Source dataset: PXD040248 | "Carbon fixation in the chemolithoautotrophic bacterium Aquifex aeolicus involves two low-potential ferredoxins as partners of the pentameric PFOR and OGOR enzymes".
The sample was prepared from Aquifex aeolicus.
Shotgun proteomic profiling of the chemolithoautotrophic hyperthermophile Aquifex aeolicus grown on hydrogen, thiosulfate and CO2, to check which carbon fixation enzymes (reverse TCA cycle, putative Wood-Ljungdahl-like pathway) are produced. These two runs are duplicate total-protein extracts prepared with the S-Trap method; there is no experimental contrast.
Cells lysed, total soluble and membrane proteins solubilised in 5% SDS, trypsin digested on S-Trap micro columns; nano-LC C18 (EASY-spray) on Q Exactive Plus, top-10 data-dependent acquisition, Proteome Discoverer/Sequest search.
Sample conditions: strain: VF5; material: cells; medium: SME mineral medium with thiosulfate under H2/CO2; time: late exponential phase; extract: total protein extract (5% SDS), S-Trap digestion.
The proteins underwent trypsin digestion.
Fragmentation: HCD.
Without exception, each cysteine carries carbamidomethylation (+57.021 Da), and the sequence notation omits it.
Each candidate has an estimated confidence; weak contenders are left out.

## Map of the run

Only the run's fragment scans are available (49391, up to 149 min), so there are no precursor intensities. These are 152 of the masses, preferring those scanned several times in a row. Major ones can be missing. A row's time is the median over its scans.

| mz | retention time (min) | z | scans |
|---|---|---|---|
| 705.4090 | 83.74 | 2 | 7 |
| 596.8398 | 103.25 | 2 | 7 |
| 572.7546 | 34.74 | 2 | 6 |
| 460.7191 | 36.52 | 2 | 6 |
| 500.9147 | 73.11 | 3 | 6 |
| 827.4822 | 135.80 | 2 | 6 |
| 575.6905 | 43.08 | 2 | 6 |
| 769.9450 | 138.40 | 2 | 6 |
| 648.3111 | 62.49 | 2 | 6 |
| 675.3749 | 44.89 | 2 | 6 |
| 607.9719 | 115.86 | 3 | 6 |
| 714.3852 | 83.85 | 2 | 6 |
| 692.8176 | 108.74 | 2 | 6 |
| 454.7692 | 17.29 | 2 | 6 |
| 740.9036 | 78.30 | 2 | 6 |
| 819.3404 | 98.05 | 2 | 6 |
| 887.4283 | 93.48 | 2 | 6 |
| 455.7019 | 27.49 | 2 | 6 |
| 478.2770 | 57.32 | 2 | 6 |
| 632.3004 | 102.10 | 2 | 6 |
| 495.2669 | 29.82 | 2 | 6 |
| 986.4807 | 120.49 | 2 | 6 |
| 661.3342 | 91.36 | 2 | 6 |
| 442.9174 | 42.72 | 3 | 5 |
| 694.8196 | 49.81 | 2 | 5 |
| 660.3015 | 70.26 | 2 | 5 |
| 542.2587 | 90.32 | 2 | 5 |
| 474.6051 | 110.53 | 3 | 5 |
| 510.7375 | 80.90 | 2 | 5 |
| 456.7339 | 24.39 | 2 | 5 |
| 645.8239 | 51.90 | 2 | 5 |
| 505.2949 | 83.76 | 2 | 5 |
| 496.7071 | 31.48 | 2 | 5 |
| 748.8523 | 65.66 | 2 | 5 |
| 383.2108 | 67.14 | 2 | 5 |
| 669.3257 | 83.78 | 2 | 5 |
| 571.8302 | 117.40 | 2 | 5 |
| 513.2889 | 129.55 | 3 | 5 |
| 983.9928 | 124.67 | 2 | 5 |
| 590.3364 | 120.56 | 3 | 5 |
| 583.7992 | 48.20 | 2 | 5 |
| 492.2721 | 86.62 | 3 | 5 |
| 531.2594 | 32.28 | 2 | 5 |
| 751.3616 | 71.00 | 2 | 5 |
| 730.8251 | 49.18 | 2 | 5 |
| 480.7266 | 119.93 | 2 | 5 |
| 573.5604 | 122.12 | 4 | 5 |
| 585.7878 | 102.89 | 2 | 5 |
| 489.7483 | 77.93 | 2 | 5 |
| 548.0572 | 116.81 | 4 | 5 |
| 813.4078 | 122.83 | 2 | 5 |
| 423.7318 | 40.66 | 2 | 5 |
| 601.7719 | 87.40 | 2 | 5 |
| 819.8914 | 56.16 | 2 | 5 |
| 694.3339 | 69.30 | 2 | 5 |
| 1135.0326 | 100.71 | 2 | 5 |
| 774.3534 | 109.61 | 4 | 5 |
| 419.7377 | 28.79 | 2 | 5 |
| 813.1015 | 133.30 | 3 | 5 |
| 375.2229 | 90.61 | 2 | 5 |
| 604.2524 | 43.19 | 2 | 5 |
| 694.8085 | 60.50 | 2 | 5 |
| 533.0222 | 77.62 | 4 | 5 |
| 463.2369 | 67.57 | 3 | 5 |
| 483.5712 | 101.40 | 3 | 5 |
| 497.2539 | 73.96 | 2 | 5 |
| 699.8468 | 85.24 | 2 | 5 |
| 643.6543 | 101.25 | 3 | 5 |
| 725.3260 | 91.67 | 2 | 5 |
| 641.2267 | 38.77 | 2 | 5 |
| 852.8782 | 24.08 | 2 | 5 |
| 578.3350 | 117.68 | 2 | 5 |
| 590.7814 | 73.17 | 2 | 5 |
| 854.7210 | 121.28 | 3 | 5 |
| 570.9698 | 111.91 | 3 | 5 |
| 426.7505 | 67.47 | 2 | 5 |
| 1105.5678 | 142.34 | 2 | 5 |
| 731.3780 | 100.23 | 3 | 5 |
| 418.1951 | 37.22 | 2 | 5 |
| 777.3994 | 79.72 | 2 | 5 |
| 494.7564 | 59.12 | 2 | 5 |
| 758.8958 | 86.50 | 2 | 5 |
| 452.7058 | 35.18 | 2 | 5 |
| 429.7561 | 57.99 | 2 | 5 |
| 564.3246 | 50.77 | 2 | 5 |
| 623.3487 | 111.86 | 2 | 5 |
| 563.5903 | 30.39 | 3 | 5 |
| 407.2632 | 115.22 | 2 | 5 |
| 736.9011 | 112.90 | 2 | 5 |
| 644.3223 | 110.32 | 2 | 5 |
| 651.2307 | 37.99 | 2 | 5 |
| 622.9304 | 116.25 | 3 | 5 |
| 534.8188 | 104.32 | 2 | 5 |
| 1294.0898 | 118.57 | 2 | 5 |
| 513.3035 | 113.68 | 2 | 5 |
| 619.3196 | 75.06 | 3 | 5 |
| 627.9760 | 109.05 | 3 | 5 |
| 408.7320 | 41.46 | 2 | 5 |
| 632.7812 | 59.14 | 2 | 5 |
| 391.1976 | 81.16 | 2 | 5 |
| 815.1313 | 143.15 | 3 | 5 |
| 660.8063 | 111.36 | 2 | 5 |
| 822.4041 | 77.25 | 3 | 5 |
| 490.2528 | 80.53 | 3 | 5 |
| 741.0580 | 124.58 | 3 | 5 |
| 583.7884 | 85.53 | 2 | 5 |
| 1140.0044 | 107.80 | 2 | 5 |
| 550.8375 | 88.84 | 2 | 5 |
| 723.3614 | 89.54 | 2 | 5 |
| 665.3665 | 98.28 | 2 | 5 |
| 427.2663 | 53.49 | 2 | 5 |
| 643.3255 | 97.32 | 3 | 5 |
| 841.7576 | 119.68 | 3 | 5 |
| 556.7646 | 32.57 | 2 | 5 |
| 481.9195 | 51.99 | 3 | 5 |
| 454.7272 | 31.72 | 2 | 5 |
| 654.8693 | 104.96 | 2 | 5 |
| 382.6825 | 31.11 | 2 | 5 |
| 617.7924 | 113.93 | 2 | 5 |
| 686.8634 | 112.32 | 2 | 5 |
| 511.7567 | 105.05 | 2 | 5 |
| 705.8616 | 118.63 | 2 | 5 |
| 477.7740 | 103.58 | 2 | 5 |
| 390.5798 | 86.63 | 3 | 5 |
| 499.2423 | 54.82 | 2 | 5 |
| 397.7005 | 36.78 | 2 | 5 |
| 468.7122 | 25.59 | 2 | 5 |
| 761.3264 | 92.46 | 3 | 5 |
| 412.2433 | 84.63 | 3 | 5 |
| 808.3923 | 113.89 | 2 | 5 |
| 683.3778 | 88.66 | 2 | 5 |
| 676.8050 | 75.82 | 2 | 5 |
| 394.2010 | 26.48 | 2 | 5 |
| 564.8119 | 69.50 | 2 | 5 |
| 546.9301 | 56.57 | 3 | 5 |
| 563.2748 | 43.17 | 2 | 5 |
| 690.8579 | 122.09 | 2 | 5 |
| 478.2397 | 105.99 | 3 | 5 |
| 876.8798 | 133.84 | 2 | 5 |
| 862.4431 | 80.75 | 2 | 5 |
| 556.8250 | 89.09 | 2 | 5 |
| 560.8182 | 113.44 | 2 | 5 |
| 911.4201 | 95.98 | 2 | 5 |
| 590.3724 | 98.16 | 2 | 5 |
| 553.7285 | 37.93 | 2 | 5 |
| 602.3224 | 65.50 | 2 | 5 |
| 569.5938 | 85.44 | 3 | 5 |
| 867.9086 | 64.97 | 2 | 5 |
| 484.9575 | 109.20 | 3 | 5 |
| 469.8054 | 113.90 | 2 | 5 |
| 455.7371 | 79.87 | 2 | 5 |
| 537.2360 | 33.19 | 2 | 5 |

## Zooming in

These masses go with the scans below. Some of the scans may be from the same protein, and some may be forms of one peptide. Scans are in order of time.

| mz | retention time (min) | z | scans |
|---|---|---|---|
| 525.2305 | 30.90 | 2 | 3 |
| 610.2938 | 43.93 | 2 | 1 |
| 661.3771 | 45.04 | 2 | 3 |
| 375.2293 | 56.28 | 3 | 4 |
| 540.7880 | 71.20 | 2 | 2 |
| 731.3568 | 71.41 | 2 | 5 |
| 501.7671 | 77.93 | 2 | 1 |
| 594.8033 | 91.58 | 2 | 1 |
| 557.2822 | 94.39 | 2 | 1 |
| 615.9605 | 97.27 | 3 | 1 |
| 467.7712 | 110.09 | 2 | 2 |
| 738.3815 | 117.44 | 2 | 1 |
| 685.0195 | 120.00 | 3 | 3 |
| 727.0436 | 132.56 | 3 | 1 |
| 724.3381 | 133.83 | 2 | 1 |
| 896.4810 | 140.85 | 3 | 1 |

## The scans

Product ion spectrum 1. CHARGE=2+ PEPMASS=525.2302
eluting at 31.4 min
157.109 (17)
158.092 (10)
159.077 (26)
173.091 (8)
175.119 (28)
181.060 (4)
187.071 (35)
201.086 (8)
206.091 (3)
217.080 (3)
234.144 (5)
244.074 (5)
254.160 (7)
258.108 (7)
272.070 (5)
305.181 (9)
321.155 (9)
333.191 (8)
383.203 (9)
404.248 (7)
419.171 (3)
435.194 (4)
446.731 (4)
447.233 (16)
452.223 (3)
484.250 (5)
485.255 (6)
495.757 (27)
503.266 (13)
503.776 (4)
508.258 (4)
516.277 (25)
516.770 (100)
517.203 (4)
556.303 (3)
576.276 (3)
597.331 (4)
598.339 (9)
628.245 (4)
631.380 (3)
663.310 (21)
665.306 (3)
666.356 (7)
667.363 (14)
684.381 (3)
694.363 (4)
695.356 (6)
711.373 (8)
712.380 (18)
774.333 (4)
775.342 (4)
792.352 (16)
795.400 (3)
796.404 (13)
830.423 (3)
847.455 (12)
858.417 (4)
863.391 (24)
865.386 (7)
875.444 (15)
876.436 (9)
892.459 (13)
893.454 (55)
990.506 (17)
Candidate: GEAESENWK (99%)
Labelled peaks:
| m/z | ion |
|---|---|
| 333.19 | y2 |
| 447.23 | y3 |
| 576.28 | y4 |
| 663.31 | y5 |
| 792.35 | y6 |
| 863.39 | y7 |
| 187.07 | b2 |
| 258.11 | b3 |
| 774.33 | y6-H2O |
| 159.08 | a2 |
| 517.20 | int SENW |
Apparently also in the isolation window: RPETLNYR (2+, m/z 524.78): y1 175.12, b2 254.16, b3 383.20, y3 452.22, b4 484.25, b5 597.33, y5 666.36, b6 711.37, y6 795.40

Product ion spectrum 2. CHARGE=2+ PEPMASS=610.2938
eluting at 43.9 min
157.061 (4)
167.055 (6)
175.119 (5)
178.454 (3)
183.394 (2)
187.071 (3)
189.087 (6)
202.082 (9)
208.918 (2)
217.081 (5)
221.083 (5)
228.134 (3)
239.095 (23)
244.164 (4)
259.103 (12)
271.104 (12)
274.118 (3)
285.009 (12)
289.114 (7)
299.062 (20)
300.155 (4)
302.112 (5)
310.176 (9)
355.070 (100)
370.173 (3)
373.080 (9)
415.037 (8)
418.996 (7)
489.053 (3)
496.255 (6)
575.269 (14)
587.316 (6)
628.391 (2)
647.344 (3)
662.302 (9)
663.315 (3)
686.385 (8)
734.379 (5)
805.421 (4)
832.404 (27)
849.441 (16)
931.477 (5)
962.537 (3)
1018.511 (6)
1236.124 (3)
Candidate: SNSVGLSPTDDK (90%)
Labelled peaks:
| m/z | ion |
|---|---|
| 575.27 | y5 |
| 662.30 | y6 |
| 832.40 | y8 |
| 931.48 | y9 |
| 1018.51 | y10 |
| 202.08 | b2 |
| 289.11 | b3 |
| 271.10 | b3-H2O |
| 370.17 | b4-H2O |

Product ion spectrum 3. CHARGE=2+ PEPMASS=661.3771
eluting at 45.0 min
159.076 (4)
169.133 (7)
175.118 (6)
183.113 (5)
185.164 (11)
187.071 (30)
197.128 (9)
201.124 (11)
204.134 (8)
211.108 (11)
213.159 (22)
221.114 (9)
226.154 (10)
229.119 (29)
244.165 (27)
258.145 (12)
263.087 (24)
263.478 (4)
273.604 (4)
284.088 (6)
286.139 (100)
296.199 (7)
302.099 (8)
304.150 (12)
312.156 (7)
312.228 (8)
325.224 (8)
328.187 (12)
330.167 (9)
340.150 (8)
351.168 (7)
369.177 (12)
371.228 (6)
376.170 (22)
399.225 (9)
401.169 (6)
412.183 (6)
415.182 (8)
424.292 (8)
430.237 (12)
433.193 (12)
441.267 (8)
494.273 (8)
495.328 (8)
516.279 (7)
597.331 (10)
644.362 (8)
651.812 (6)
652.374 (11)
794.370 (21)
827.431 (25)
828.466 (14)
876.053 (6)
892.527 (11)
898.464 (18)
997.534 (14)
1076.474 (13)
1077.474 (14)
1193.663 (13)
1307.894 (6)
Candidate: KPVVAPSVNPEGK (99%)
Labelled peaks:
| m/z | ion |
|---|---|
| 204.13 | y2 |
| 430.24 | y4 |
| 827.43 | y8 |
| 898.46 | y9 |
| 997.53 | y10 |
| 1193.66 | y12 |
| 597.33 | y12^2 |
| 226.15 | b2 |
| 325.22 | b3 |
| 424.29 | b4 |
| 495.33 | b5 |
| 892.53 | b9 |
| 652.37 | p-H2O^2 |
| 296.20 | int PVV |

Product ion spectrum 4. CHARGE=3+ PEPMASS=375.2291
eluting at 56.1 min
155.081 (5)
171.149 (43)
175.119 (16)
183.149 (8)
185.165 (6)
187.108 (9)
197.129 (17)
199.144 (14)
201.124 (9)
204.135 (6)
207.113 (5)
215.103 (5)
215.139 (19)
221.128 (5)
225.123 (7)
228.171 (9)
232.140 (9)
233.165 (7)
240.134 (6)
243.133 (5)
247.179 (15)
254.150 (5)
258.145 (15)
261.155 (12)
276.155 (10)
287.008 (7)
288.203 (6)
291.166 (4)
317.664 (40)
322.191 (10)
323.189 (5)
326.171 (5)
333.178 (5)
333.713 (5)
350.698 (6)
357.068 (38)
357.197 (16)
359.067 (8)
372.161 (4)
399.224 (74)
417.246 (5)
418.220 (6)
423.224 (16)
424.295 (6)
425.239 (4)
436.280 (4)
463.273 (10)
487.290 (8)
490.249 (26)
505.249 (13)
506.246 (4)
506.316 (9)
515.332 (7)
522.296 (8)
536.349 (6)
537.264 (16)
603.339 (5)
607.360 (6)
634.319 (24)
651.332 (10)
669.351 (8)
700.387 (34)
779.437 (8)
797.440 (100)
Candidate: VVKPPIDVEK (99%)
Labelled peaks:
| m/z | ion |
|---|---|
| 276.16 | y2 |
| 490.25 | y4 |
| 603.34 | y5 |
| 700.39 | y6 |
| 350.70 | y6^2 |
| 797.44 | y7 |
| 399.22 | y7^2 |
| 463.27 | y8^2 |
| 199.14 | b2 |
| 424.30 | b4 |
| 258.15 | y2-H2O |
| 779.44 | y7-H2O |
| 204.14 | b4-NH3^2 |
| 171.15 | a2 |
| 187.11 | int DV-CO |
| 215.10 | int DV |
| 228.17 | int VK |
| 326.17 | int PID |
| 423.22 | int PPID |
| 425.24 | int PIDV |
| 522.30 | int PPIDV |
| 651.33 | int PPIDVE |

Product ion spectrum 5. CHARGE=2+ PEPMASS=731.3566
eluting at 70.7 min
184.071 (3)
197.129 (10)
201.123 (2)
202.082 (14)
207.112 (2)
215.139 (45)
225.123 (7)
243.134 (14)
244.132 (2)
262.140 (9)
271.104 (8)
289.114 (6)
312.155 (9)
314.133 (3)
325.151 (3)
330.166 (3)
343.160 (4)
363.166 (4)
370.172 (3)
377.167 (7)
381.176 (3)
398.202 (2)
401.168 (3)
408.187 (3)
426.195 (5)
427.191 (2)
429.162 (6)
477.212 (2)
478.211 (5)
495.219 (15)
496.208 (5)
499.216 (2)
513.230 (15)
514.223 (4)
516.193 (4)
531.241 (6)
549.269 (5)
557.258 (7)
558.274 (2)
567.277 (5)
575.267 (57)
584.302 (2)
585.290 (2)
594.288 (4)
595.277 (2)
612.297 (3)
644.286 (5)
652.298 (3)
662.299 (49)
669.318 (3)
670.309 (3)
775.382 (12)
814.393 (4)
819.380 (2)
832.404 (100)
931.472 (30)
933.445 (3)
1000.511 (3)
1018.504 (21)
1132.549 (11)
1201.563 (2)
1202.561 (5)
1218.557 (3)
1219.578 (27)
Against scan 2, this peptide measures about 242.13 Da heavier. Recurring here: scan 2's y5, y6, y8, y9 and y10. Moved by the same mass: that scan's b3 to 531.24 (b5 here).
Candidate: ELSNSVGLSPTDDK (99%)
Labelled peaks:
| m/z | ion |
|---|---|
| 262.14 | y2 |
| 377.17 | y3 |
| 478.21 | y4 |
| 575.27 | y5 |
| 662.30 | y6 |
| 775.38 | y7 |
| 832.40 | y8 |
| 931.47 | y9 |
| 1018.50 | y10 |
| 1132.55 | y11 |
| 1219.58 | y12 |
| 243.13 | b2 |
| 330.17 | b3 |
| 531.24 | b5 |
| 244.13 | y2-H2O |
| 557.26 | y5-H2O |
| 644.29 | y6-H2O |
| 814.39 | y8-H2O |
| 1201.56 | y12-H2O |
| 1202.56 | y12-NH3 |
| 225.12 | b2-H2O |
| 312.16 | b3-H2O |
| 426.20 | b4-H2O |
| 513.23 | b5-H2O |
| 612.30 | b6-H2O |
| 669.32 | b7-H2O |
| 670.31 | b7-NH3 |
| 215.14 | a2 |
| 184.07 | int SN-H2O |
| 201.12 | int LS |
| 202.08 | int SN |
| 271.10 | int SNS-H2O |
| 289.11 | int SNS |
| 314.13 | int PTD |
| 401.17 | int SPTD |
| 429.16 | int PTDD |

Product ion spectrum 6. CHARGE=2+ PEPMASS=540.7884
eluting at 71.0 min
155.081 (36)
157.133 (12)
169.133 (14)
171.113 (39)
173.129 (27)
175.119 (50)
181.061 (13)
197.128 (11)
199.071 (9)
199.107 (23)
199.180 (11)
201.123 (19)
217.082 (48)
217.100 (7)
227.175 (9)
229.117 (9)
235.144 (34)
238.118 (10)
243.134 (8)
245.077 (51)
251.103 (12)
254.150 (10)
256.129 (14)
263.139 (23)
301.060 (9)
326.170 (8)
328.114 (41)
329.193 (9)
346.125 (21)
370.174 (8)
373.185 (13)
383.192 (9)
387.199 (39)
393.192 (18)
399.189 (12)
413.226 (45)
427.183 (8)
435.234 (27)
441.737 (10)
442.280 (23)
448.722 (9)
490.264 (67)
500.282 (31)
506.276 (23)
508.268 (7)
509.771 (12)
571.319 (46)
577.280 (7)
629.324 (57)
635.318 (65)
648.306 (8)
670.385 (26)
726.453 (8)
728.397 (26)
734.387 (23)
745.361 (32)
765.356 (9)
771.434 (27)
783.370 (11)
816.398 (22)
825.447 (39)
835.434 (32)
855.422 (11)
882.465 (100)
Candidate: TPGPVEIPDR (99%)
Labelled peaks:
| m/z | ion |
|---|---|
| 175.12 | y1 |
| 387.20 | y3 |
| 500.28 | y4 |
| 629.32 | y5 |
| 728.40 | y6 |
| 825.45 | y7 |
| 413.23 | y7^2 |
| 882.47 | y8 |
| 441.74 | y8^2 |
| 490.26 | y9^2 |
| 199.11 | b2 |
| 256.13 | b3 |
| 370.17 | y3-NH3 |
| 238.12 | b3-H2O |
| 171.11 | a2 |
| 254.15 | int GPV |
| 326.17 | int PVE |
| 383.19 | int GPVE |

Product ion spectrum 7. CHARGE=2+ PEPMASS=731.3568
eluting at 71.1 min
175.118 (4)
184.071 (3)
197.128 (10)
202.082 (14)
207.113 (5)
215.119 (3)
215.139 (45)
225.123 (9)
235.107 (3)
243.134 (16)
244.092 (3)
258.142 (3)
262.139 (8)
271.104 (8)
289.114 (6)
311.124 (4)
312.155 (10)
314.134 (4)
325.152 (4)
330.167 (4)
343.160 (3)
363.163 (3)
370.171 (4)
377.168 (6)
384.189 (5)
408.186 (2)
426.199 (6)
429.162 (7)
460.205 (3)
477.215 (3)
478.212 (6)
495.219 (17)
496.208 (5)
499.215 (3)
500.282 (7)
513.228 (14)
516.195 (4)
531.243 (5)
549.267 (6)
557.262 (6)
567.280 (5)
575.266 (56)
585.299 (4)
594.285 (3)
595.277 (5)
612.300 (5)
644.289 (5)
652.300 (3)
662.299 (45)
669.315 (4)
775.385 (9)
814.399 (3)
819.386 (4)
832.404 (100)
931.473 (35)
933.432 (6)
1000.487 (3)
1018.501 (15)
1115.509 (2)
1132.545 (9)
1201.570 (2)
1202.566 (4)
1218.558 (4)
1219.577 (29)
Same precursor as scan 5 and at about the same time. Shared peaks include scan 5's y5, y6, y7, y8, y9, y10, y11 and y12.
Candidate: ELSNSVGLSPTDDK (99%)
Labelled peaks:
| m/z | ion |
|---|---|
| 262.14 | y2 |
| 377.17 | y3 |
| 478.21 | y4 |
| 575.27 | y5 |
| 662.30 | y6 |
| 775.39 | y7 |
| 832.40 | y8 |
| 931.47 | y9 |
| 1018.50 | y10 |
| 1132.55 | y11 |
| 1219.58 | y12 |
| 243.13 | b2 |
| 330.17 | b3 |
| 531.24 | b5 |
| 460.21 | y4-H2O |
| 557.26 | y5-H2O |
| 644.29 | y6-H2O |
| 814.40 | y8-H2O |
| 1000.49 | y10-H2O |
| 1115.51 | y11-NH3 |
| 1201.57 | y12-H2O |
| 225.12 | b2-H2O |
| 312.16 | b3-H2O |
| 426.20 | b4-H2O |
| 513.23 | b5-H2O |
| 612.30 | b6-H2O |
| 669.32 | b7-H2O |
| 215.14 | a2 |
| 184.07 | int SN-H2O |
| 202.08 | int SN |
| 258.14 | int GLS |
| 271.10 | int SNS-H2O |
| 289.11 | int SNS |
| 314.13 | int PTD |
| 429.16 | int PTDD |

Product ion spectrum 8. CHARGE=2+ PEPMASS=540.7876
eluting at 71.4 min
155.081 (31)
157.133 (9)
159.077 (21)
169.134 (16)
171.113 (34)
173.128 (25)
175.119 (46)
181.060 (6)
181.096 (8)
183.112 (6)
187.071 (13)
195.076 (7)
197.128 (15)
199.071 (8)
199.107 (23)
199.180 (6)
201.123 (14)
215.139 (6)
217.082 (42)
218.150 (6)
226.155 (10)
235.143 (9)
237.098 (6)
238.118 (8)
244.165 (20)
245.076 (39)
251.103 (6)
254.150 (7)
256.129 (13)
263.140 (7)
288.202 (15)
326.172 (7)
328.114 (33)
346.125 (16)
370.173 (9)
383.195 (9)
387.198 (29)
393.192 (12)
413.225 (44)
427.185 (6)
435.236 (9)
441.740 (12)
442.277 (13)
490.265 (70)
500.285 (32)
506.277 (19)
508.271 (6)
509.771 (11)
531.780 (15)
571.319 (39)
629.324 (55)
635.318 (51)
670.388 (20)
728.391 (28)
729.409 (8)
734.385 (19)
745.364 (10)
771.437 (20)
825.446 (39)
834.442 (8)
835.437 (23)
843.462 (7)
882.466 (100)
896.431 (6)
Same precursor as scan 6 and at about the same time. Recurring here: scan 6's y4, y5, y6, y7, y7^2, y8, y8^2 and y9^2.
Candidate: TPGPVEIPDR (99%)
Labelled peaks:
| m/z | ion |
|---|---|
| 175.12 | y1 |
| 387.20 | y3 |
| 500.29 | y4 |
| 629.32 | y5 |
| 728.39 | y6 |
| 825.45 | y7 |
| 413.23 | y7^2 |
| 882.47 | y8 |
| 441.74 | y8^2 |
| 490.27 | y9^2 |
| 199.11 | b2 |
| 256.13 | b3 |
| 370.17 | y3-NH3 |
| 181.10 | b2-H2O |
| 238.12 | b3-H2O |
| 171.11 | a2 |
| 531.78 | p-H2O^2 |
| 155.08 | int PG |
| 169.13 | int PV-CO |
| 197.13 | int PV |
| 254.15 | int GPV |
| 326.17 | int PVE |
| 383.20 | int GPVE |

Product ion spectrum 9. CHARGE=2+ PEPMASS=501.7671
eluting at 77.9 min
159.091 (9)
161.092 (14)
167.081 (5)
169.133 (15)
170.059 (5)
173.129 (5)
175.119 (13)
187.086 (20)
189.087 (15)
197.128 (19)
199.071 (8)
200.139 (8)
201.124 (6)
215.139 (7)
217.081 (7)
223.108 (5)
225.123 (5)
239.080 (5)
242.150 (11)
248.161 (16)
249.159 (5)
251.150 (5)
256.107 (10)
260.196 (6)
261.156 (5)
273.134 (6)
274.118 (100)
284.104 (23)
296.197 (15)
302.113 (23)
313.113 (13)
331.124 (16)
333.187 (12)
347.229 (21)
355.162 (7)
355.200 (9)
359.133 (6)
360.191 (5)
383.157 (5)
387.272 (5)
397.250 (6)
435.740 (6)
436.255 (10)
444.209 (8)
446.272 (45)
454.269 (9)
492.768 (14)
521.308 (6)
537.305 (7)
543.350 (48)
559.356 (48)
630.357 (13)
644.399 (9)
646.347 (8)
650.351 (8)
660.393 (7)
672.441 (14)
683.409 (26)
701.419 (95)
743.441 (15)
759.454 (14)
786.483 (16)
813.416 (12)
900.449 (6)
Candidate: none found

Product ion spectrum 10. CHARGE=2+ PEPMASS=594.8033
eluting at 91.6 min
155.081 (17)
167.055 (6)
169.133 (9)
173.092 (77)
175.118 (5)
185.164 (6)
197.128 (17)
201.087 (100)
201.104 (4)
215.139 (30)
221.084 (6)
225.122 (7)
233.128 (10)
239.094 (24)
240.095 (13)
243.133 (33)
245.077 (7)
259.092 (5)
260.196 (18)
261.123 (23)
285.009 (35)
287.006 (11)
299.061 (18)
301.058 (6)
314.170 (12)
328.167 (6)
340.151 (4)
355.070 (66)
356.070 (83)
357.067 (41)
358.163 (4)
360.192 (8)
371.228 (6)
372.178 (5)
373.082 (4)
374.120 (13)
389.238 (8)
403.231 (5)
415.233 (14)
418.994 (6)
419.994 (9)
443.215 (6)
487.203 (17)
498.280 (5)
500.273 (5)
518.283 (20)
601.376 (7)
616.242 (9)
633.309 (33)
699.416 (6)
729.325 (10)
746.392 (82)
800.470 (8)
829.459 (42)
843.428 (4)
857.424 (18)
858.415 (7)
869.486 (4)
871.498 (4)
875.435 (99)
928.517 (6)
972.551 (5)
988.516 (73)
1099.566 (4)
Candidate: AEIELDEELK (99%)
Labelled peaks:
| m/z | ion |
|---|---|
| 260.20 | y2 |
| 389.24 | y3 |
| 518.28 | y4 |
| 633.31 | y5 |
| 746.39 | y6 |
| 875.44 | y7 |
| 988.52 | y8 |
| 201.09 | b2 |
| 314.17 | b3 |
| 443.22 | b4 |
| 371.23 | y3-H2O |
| 500.27 | y4-H2O |
| 857.42 | y7-H2O |
| 858.42 | y7-NH3 |
| 173.09 | a2 |
| 215.14 | int EI-CO |
| 225.12 | int EI-H2O |
| 243.13 | int EI |
| 245.08 | int DE |
| 259.09 | int EE |
| 340.15 | int ELD-H2O |
| 358.16 | int ELD |
| 372.18 | int EIE |
| 374.12 | int DEE |
| 487.20 | int ELDE |

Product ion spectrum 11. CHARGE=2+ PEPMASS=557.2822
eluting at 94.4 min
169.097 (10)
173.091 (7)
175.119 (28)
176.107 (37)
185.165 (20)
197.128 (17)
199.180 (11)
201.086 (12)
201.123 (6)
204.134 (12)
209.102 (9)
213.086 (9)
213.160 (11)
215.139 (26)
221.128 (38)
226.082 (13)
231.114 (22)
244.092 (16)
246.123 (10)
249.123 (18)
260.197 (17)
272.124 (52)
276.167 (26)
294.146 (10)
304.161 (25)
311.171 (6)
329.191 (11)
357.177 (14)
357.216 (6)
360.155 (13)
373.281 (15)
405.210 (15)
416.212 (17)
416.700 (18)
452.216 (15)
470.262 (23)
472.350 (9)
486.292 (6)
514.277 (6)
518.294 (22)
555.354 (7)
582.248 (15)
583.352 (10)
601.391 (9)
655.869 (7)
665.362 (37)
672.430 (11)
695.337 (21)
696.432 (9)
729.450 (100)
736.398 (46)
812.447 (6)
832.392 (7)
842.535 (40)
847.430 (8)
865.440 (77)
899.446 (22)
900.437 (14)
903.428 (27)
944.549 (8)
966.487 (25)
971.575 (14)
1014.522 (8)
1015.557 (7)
Candidate: FTEAFLETR (99%)
Labelled peaks:
| m/z | ion |
|---|---|
| 175.12 | y1 |
| 276.17 | y2 |
| 405.21 | y3 |
| 518.29 | y4 |
| 665.36 | y5 |
| 736.40 | y6 |
| 865.44 | y7 |
| 966.49 | y8 |
| 249.12 | b2 |
| 847.43 | y7-H2O |
| 231.11 | b2-H2O |
| 360.16 | b3-H2O |
| 221.13 | a2 |

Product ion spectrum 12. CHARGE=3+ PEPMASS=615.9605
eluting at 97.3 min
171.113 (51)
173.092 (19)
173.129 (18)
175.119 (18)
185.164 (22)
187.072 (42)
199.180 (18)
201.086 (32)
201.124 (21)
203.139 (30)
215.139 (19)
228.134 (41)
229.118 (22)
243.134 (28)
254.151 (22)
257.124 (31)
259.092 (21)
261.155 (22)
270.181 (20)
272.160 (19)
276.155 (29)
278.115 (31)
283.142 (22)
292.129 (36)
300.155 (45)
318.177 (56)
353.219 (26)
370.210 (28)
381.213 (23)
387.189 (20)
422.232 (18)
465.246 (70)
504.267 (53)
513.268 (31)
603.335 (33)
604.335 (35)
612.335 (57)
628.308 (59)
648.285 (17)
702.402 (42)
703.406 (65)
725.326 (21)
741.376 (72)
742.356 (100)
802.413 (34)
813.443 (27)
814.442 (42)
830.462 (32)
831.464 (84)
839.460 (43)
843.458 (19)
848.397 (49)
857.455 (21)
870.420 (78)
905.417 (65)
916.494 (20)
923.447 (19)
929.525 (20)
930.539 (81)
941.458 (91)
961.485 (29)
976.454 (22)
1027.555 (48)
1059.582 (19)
Candidate: KPAESVEEAYNYFGNK (99%)
Labelled peaks:
| m/z | ion |
|---|---|
| 261.16 | y2 |
| 318.18 | y3 |
| 465.25 | y4 |
| 628.31 | y5 |
| 742.36 | y6 |
| 905.42 | y7 |
| 976.45 | y8 |
| 513.27 | b5 |
| 612.34 | b6 |
| 741.38 | b7 |
| 870.42 | b8 |
| 941.46 | b9 |
| 725.33 | y6-NH3 |
| 923.45 | b9-H2O |
| 387.19 | int AESV |
Apparently also in the isolation window: EGIVQVVVEEK (2+, m/z 614.84): b2 187.07, y2 276.16, b3 300.16, y4 504.27, y5 603.34, y6 702.40, y7 830.46, y8 929.53

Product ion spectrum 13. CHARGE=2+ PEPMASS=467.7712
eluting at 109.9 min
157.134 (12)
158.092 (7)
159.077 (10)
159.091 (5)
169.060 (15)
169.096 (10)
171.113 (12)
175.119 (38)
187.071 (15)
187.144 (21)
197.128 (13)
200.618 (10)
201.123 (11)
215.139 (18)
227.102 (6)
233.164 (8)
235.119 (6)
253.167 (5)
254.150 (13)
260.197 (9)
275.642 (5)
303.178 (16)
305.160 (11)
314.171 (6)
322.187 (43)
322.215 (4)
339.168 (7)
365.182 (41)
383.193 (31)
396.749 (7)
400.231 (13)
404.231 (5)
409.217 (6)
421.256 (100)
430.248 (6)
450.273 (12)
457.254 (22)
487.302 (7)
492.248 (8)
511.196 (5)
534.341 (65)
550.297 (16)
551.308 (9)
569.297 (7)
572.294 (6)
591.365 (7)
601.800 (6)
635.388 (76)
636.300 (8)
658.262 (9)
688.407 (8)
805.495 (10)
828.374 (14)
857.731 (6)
Candidate: EGLTLVFR (99%)
Labelled peaks:
| m/z | ion |
|---|---|
| 175.12 | y1 |
| 322.19 | y2 |
| 421.26 | y3 |
| 534.34 | y4 |
| 635.39 | y5 |
| 805.50 | y7 |
| 187.07 | b2 |
| 158.09 | y1-NH3 |
| 305.16 | y2-NH3 |
| 404.23 | y3-NH3 |
| 169.06 | b2-H2O |
| 383.19 | b4-H2O |
| 159.08 | a2 |
| 171.11 | int GL |
| 187.14 | int LT-CO |
| 197.13 | int LT-H2O |
| 215.14 | int LT |

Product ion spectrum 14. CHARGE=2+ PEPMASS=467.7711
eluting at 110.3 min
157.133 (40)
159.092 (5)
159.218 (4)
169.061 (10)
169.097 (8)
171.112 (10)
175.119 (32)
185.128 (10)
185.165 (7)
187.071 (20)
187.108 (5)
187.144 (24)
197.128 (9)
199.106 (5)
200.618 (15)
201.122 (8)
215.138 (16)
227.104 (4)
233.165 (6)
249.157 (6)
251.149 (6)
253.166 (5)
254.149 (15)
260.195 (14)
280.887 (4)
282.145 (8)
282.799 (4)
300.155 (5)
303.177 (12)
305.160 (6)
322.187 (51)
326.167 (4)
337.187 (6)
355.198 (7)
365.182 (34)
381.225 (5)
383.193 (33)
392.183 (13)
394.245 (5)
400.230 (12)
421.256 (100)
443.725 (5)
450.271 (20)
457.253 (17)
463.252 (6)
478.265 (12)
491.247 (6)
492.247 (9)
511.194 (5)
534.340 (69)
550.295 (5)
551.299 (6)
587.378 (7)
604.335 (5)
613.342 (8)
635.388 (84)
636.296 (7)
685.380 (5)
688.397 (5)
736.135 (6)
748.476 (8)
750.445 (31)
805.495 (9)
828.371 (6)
The same precursor as scan 13 and at about the same time. The peaks in common include scan 13's b2, y1, y2, y3, y4, y5 and y7.
Candidate: EGLTLVFR (99%)
Labelled peaks:
| m/z | ion |
|---|---|
| 175.12 | y1 |
| 322.19 | y2 |
| 421.26 | y3 |
| 534.34 | y4 |
| 635.39 | y5 |
| 748.48 | y6 |
| 805.50 | y7 |
| 187.07 | b2 |
| 300.16 | b3 |
| 305.16 | y2-NH3 |
| 394.25 | y7-H2O^2 |
| 169.06 | b2-H2O |
| 282.15 | b3-H2O |
| 383.19 | b4-H2O |
| 171.11 | int GL |
| 187.14 | int LT-CO |
| 197.13 | int LT-H2O |
| 215.14 | int LT |

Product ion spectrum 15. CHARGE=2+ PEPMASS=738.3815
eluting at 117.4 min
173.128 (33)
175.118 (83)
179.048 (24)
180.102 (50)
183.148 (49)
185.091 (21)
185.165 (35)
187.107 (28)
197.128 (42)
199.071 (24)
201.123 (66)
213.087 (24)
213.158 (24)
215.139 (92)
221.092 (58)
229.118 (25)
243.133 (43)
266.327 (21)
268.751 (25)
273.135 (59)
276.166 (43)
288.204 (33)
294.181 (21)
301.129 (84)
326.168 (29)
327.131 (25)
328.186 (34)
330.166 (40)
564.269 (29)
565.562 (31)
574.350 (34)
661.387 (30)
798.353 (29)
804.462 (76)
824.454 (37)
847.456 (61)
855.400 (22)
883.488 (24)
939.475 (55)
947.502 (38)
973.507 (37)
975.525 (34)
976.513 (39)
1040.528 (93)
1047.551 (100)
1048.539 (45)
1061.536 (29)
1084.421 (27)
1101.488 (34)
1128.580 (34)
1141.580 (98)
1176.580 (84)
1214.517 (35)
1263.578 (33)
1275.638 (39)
Candidate: YGLTTDYSSLGGLK via the M+1 peak (90%); else TVEVAEGILSAGSSR (5%)
Labelled peaks for the leading candidate:
| m/z | ion |
|---|---|
| 574.35 | y6 |
| 661.39 | y7 |
| 824.45 | y8 |
| 939.48 | y9 |
| 1040.53 | y10 |
| 1141.58 | y11 |
| 221.09 | b2 |
| 1101.49 | b10 |

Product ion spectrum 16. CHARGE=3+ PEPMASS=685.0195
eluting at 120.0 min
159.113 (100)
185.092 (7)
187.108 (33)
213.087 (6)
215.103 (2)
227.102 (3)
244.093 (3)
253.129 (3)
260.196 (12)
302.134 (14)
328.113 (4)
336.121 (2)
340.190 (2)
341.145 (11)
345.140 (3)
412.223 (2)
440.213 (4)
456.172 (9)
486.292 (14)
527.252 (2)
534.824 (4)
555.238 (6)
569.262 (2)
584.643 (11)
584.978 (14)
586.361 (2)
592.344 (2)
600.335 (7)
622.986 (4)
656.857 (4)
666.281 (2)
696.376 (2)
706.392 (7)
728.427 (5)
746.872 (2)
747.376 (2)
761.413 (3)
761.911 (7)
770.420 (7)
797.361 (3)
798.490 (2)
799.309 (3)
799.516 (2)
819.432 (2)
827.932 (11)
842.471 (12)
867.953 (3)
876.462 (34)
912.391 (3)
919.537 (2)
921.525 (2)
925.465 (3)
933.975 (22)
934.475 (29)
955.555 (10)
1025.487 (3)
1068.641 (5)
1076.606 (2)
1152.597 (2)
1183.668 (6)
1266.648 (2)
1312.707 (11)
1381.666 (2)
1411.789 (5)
Candidate: SVDPDQVEDILNKNPEIK (99%)
Labelled peaks:
| m/z | ion |
|---|---|
| 260.20 | y2 |
| 486.29 | y4 |
| 600.34 | y5 |
| 728.43 | y6 |
| 842.47 | y7 |
| 955.56 | y8 |
| 1068.64 | y9 |
| 534.82 | y9^2 |
| 1183.67 | y10 |
| 1312.71 | y11 |
| 656.86 | y11^2 |
| 1411.79 | y12 |
| 706.39 | y12^2 |
| 770.42 | y13^2 |
| 827.93 | y14^2 |
| 876.46 | y15^2 |
| 584.64 | y15^3 |
| 933.98 | y16^2 |
| 622.99 | y16^3 |
| 187.11 | b2 |
| 302.13 | b3 |
| 761.41 | y13-H2O^2 |
| 761.91 | y13-NH3^2 |
| 867.95 | y15-NH3^2 |
| 925.47 | y16-NH3^2 |
| 159.11 | a2 |
| 185.09 | int DP-CO |
| 213.09 | int DP |
| 215.10 | int VD |
| 227.10 | int PE |
| 244.09 | int DQ |
| 328.11 | int DPD |
| 341.15 | int PDQ |
| 440.21 | int PDQV |
| 456.17 | int DPDQ |
| 584.98 | y15^3 iso1 |
| 934.48 | y16^2 iso1 |

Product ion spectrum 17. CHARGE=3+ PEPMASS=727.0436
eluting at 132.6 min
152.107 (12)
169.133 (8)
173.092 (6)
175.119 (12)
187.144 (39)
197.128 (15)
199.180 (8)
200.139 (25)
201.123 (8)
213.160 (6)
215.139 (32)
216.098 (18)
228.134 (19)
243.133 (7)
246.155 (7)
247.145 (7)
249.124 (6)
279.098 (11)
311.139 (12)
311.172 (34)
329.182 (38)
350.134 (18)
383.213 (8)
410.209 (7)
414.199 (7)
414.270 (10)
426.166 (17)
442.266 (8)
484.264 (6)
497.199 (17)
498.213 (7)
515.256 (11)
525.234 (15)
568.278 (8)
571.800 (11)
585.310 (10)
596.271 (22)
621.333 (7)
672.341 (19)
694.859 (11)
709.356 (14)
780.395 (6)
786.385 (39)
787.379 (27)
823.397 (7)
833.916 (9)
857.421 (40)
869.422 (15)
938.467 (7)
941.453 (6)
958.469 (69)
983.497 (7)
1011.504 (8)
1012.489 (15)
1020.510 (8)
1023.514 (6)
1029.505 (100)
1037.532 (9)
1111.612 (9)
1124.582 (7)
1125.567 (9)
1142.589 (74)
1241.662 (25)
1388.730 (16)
Candidate: LTNLADYFVIATANSTTHAR (99%)
Labelled peaks:
| m/z | ion |
|---|---|
| 175.12 | y1 |
| 246.16 | y2 |
| 383.21 | y3 |
| 484.26 | y4 |
| 585.31 | y5 |
| 672.34 | y6 |
| 786.39 | y7 |
| 857.42 | y8 |
| 958.47 | y9 |
| 1029.51 | y10 |
| 515.26 | y10^2 |
| 1142.59 | y11 |
| 571.80 | y11^2 |
| 1241.66 | y12 |
| 621.33 | y12^2 |
| 1388.73 | y13 |
| 833.92 | y15^2 |
| 869.42 | y16^2 |
| 215.14 | b2 |
| 329.18 | b3 |
| 442.27 | b4 |
| 938.47 | b8 |
| 1037.53 | b9 |
| 568.28 | y5-NH3 |
| 1011.50 | y10-H2O |
| 1012.49 | y10-NH3 |
| 1124.58 | y11-H2O |
| 1125.57 | y11-NH3 |
| 197.13 | b2-H2O |
| 311.17 | b3-H2O |
| 1020.51 | b9-NH3 |
| 187.14 | a2 |
| 414.27 | a4 |
| 173.09 | int AT |
| 200.14 | int NL-CO |
| 213.16 | int VI |
| 216.10 | int TN |
| 228.13 | int NL |
| 247.15 | int FV |
| 279.10 | int DY |
| 311.14 | int YF |
| 350.13 | int ADY |
| 410.21 | int YFV |
| 414.20 | int NLAD |
| 426.17 | int DYF |
| 497.20 | int ADYF |
| 525.23 | int DYFV |

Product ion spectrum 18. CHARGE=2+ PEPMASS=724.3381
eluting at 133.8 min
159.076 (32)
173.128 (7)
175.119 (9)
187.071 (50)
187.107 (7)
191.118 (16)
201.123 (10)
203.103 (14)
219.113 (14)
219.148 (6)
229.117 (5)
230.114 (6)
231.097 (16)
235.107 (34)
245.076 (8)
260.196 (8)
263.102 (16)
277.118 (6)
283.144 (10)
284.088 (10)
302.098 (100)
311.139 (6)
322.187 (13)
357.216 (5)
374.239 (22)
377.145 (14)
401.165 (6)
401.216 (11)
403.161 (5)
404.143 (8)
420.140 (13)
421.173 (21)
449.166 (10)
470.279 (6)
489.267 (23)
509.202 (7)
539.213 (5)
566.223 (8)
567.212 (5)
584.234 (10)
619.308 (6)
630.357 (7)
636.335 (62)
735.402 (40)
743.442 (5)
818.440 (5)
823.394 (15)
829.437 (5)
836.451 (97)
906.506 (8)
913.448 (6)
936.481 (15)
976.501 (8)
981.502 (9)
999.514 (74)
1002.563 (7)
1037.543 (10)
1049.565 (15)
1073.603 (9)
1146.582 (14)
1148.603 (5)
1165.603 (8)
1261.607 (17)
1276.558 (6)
Candidate: none found

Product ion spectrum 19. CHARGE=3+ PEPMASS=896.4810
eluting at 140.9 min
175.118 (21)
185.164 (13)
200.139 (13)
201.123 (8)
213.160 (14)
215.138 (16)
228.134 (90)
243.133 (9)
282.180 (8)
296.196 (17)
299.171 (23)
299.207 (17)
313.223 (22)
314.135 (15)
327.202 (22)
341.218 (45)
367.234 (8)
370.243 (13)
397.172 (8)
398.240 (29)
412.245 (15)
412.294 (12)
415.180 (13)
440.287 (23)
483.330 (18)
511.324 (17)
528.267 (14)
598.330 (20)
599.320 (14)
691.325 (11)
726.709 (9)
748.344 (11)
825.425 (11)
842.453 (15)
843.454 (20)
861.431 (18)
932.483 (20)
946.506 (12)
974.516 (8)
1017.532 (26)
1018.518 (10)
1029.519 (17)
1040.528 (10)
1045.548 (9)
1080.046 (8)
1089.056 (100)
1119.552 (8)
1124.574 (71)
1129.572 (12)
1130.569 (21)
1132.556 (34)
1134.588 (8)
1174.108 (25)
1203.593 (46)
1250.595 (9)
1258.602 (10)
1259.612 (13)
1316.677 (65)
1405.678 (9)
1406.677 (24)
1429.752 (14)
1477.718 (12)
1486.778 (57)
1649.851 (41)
Candidate: GGIIVAPTDTLYGILADATNEEAVKR (99%)
Labelled peaks:
| m/z | ion |
|---|---|
| 175.12 | y1 |
| 1017.53 | y9 |
| 1132.56 | y10 |
| 1203.59 | y11 |
| 1316.68 | y12 |
| 1429.75 | y13 |
| 1486.78 | y14 |
| 1649.85 | y15 |
| 825.43 | y15^2 |
| 932.48 | y17^2 |
| 1040.53 | y19^2 |
| 1089.06 | y20^2 |
| 1124.57 | y21^2 |
| 1174.11 | y22^2 |
| 228.13 | b3 |
| 341.22 | b4 |
| 440.29 | b5 |
| 511.32 | b6 |
| 1080.05 | y20-H2O^2 |
| 200.14 | a3 |
| 313.22 | a4 |
| 412.29 | a5 |
| 483.33 | a6 |
| 185.16 | int IV-CO |
| 213.16 | int IV |
| 215.14 | int TL |
| 299.21 | int AVK |
| 314.14 | int PTD |
| 415.18 | int PTDT |
| 528.27 | int PTDTL |
| 691.33 | int PTDTLY |

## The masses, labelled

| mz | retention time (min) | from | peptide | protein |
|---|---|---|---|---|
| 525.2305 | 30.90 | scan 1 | GEAESENWK | Endoribonuclease YicC-like N-terminal domain-containing protein (O66969) |
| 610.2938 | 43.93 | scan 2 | SNSVGLSPTDDK | Endoribonuclease YicC-like N-terminal domain-containing protein (O66969) |
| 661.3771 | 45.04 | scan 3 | KPVVAPSVNPEGK | L-threonylcarbamoyladenylate synthase (O66889) |
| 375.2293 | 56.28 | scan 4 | VVKPPIDVEK | Endoribonuclease YicC-like N-terminal domain-containing protein (O66969) |
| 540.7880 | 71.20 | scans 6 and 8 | TPGPVEIPDR | shyS |
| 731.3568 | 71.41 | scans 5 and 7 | ELSNSVGLSPTDDK | Endoribonuclease YicC-like N-terminal domain-containing protein (O66969) |
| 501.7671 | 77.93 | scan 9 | unassigned | - |
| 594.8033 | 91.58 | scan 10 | AEIELDEELK | Endoribonuclease YicC-like N-terminal domain-containing protein (O66969) |
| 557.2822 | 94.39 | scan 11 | FTEAFLETR | shyS |
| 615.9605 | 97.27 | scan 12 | KPAESVEEAYNYFGNK | L-threonylcarbamoyladenylate synthase (O66889) |
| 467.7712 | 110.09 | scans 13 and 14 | EGLTLVFR | L-threonylcarbamoyladenylate synthase (O66889) |
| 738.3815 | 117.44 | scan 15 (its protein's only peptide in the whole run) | YGLTTDYSSLGGLK via the M+1 peak | DEAD/DEAH box helicase (O67347) (rests on one peptide) |
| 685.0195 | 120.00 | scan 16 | SVDPDQVEDILNKNPEIK | shyS |
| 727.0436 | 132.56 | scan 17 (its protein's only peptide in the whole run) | LTNLADYFVIATANSTTHAR | rsfS (rests on one peptide) |
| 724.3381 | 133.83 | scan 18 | unassigned | - |
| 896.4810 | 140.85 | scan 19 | GGIIVAPTDTLYGILADATNEEAVKR | L-threonylcarbamoyladenylate synthase (O66889) |

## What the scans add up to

- Scans 1, 2, 4, 5, 7 and 10: 5 peptides of Endoribonuclease YicC-like N-terminal domain-containing protein (aq_770, O66969). These scans cover residues 10-18, 71-80, 90-103 and 115-124 of its 152 residues.
- Scans 3, 12, 13, 14 and 19: 4 peptides of L-threonylcarbamoyladenylate synthase (aq_651, O66889). These scans cover residues 20-45, 85-92 and 125-153 of its 198 residues.
- Scans 6, 8, 11 and 16: 3 peptides of Soluble hydrogenase small subunit (shyS, O67529). These scans cover residues 13-22, 39-47 and 119-136 of its 216 residues.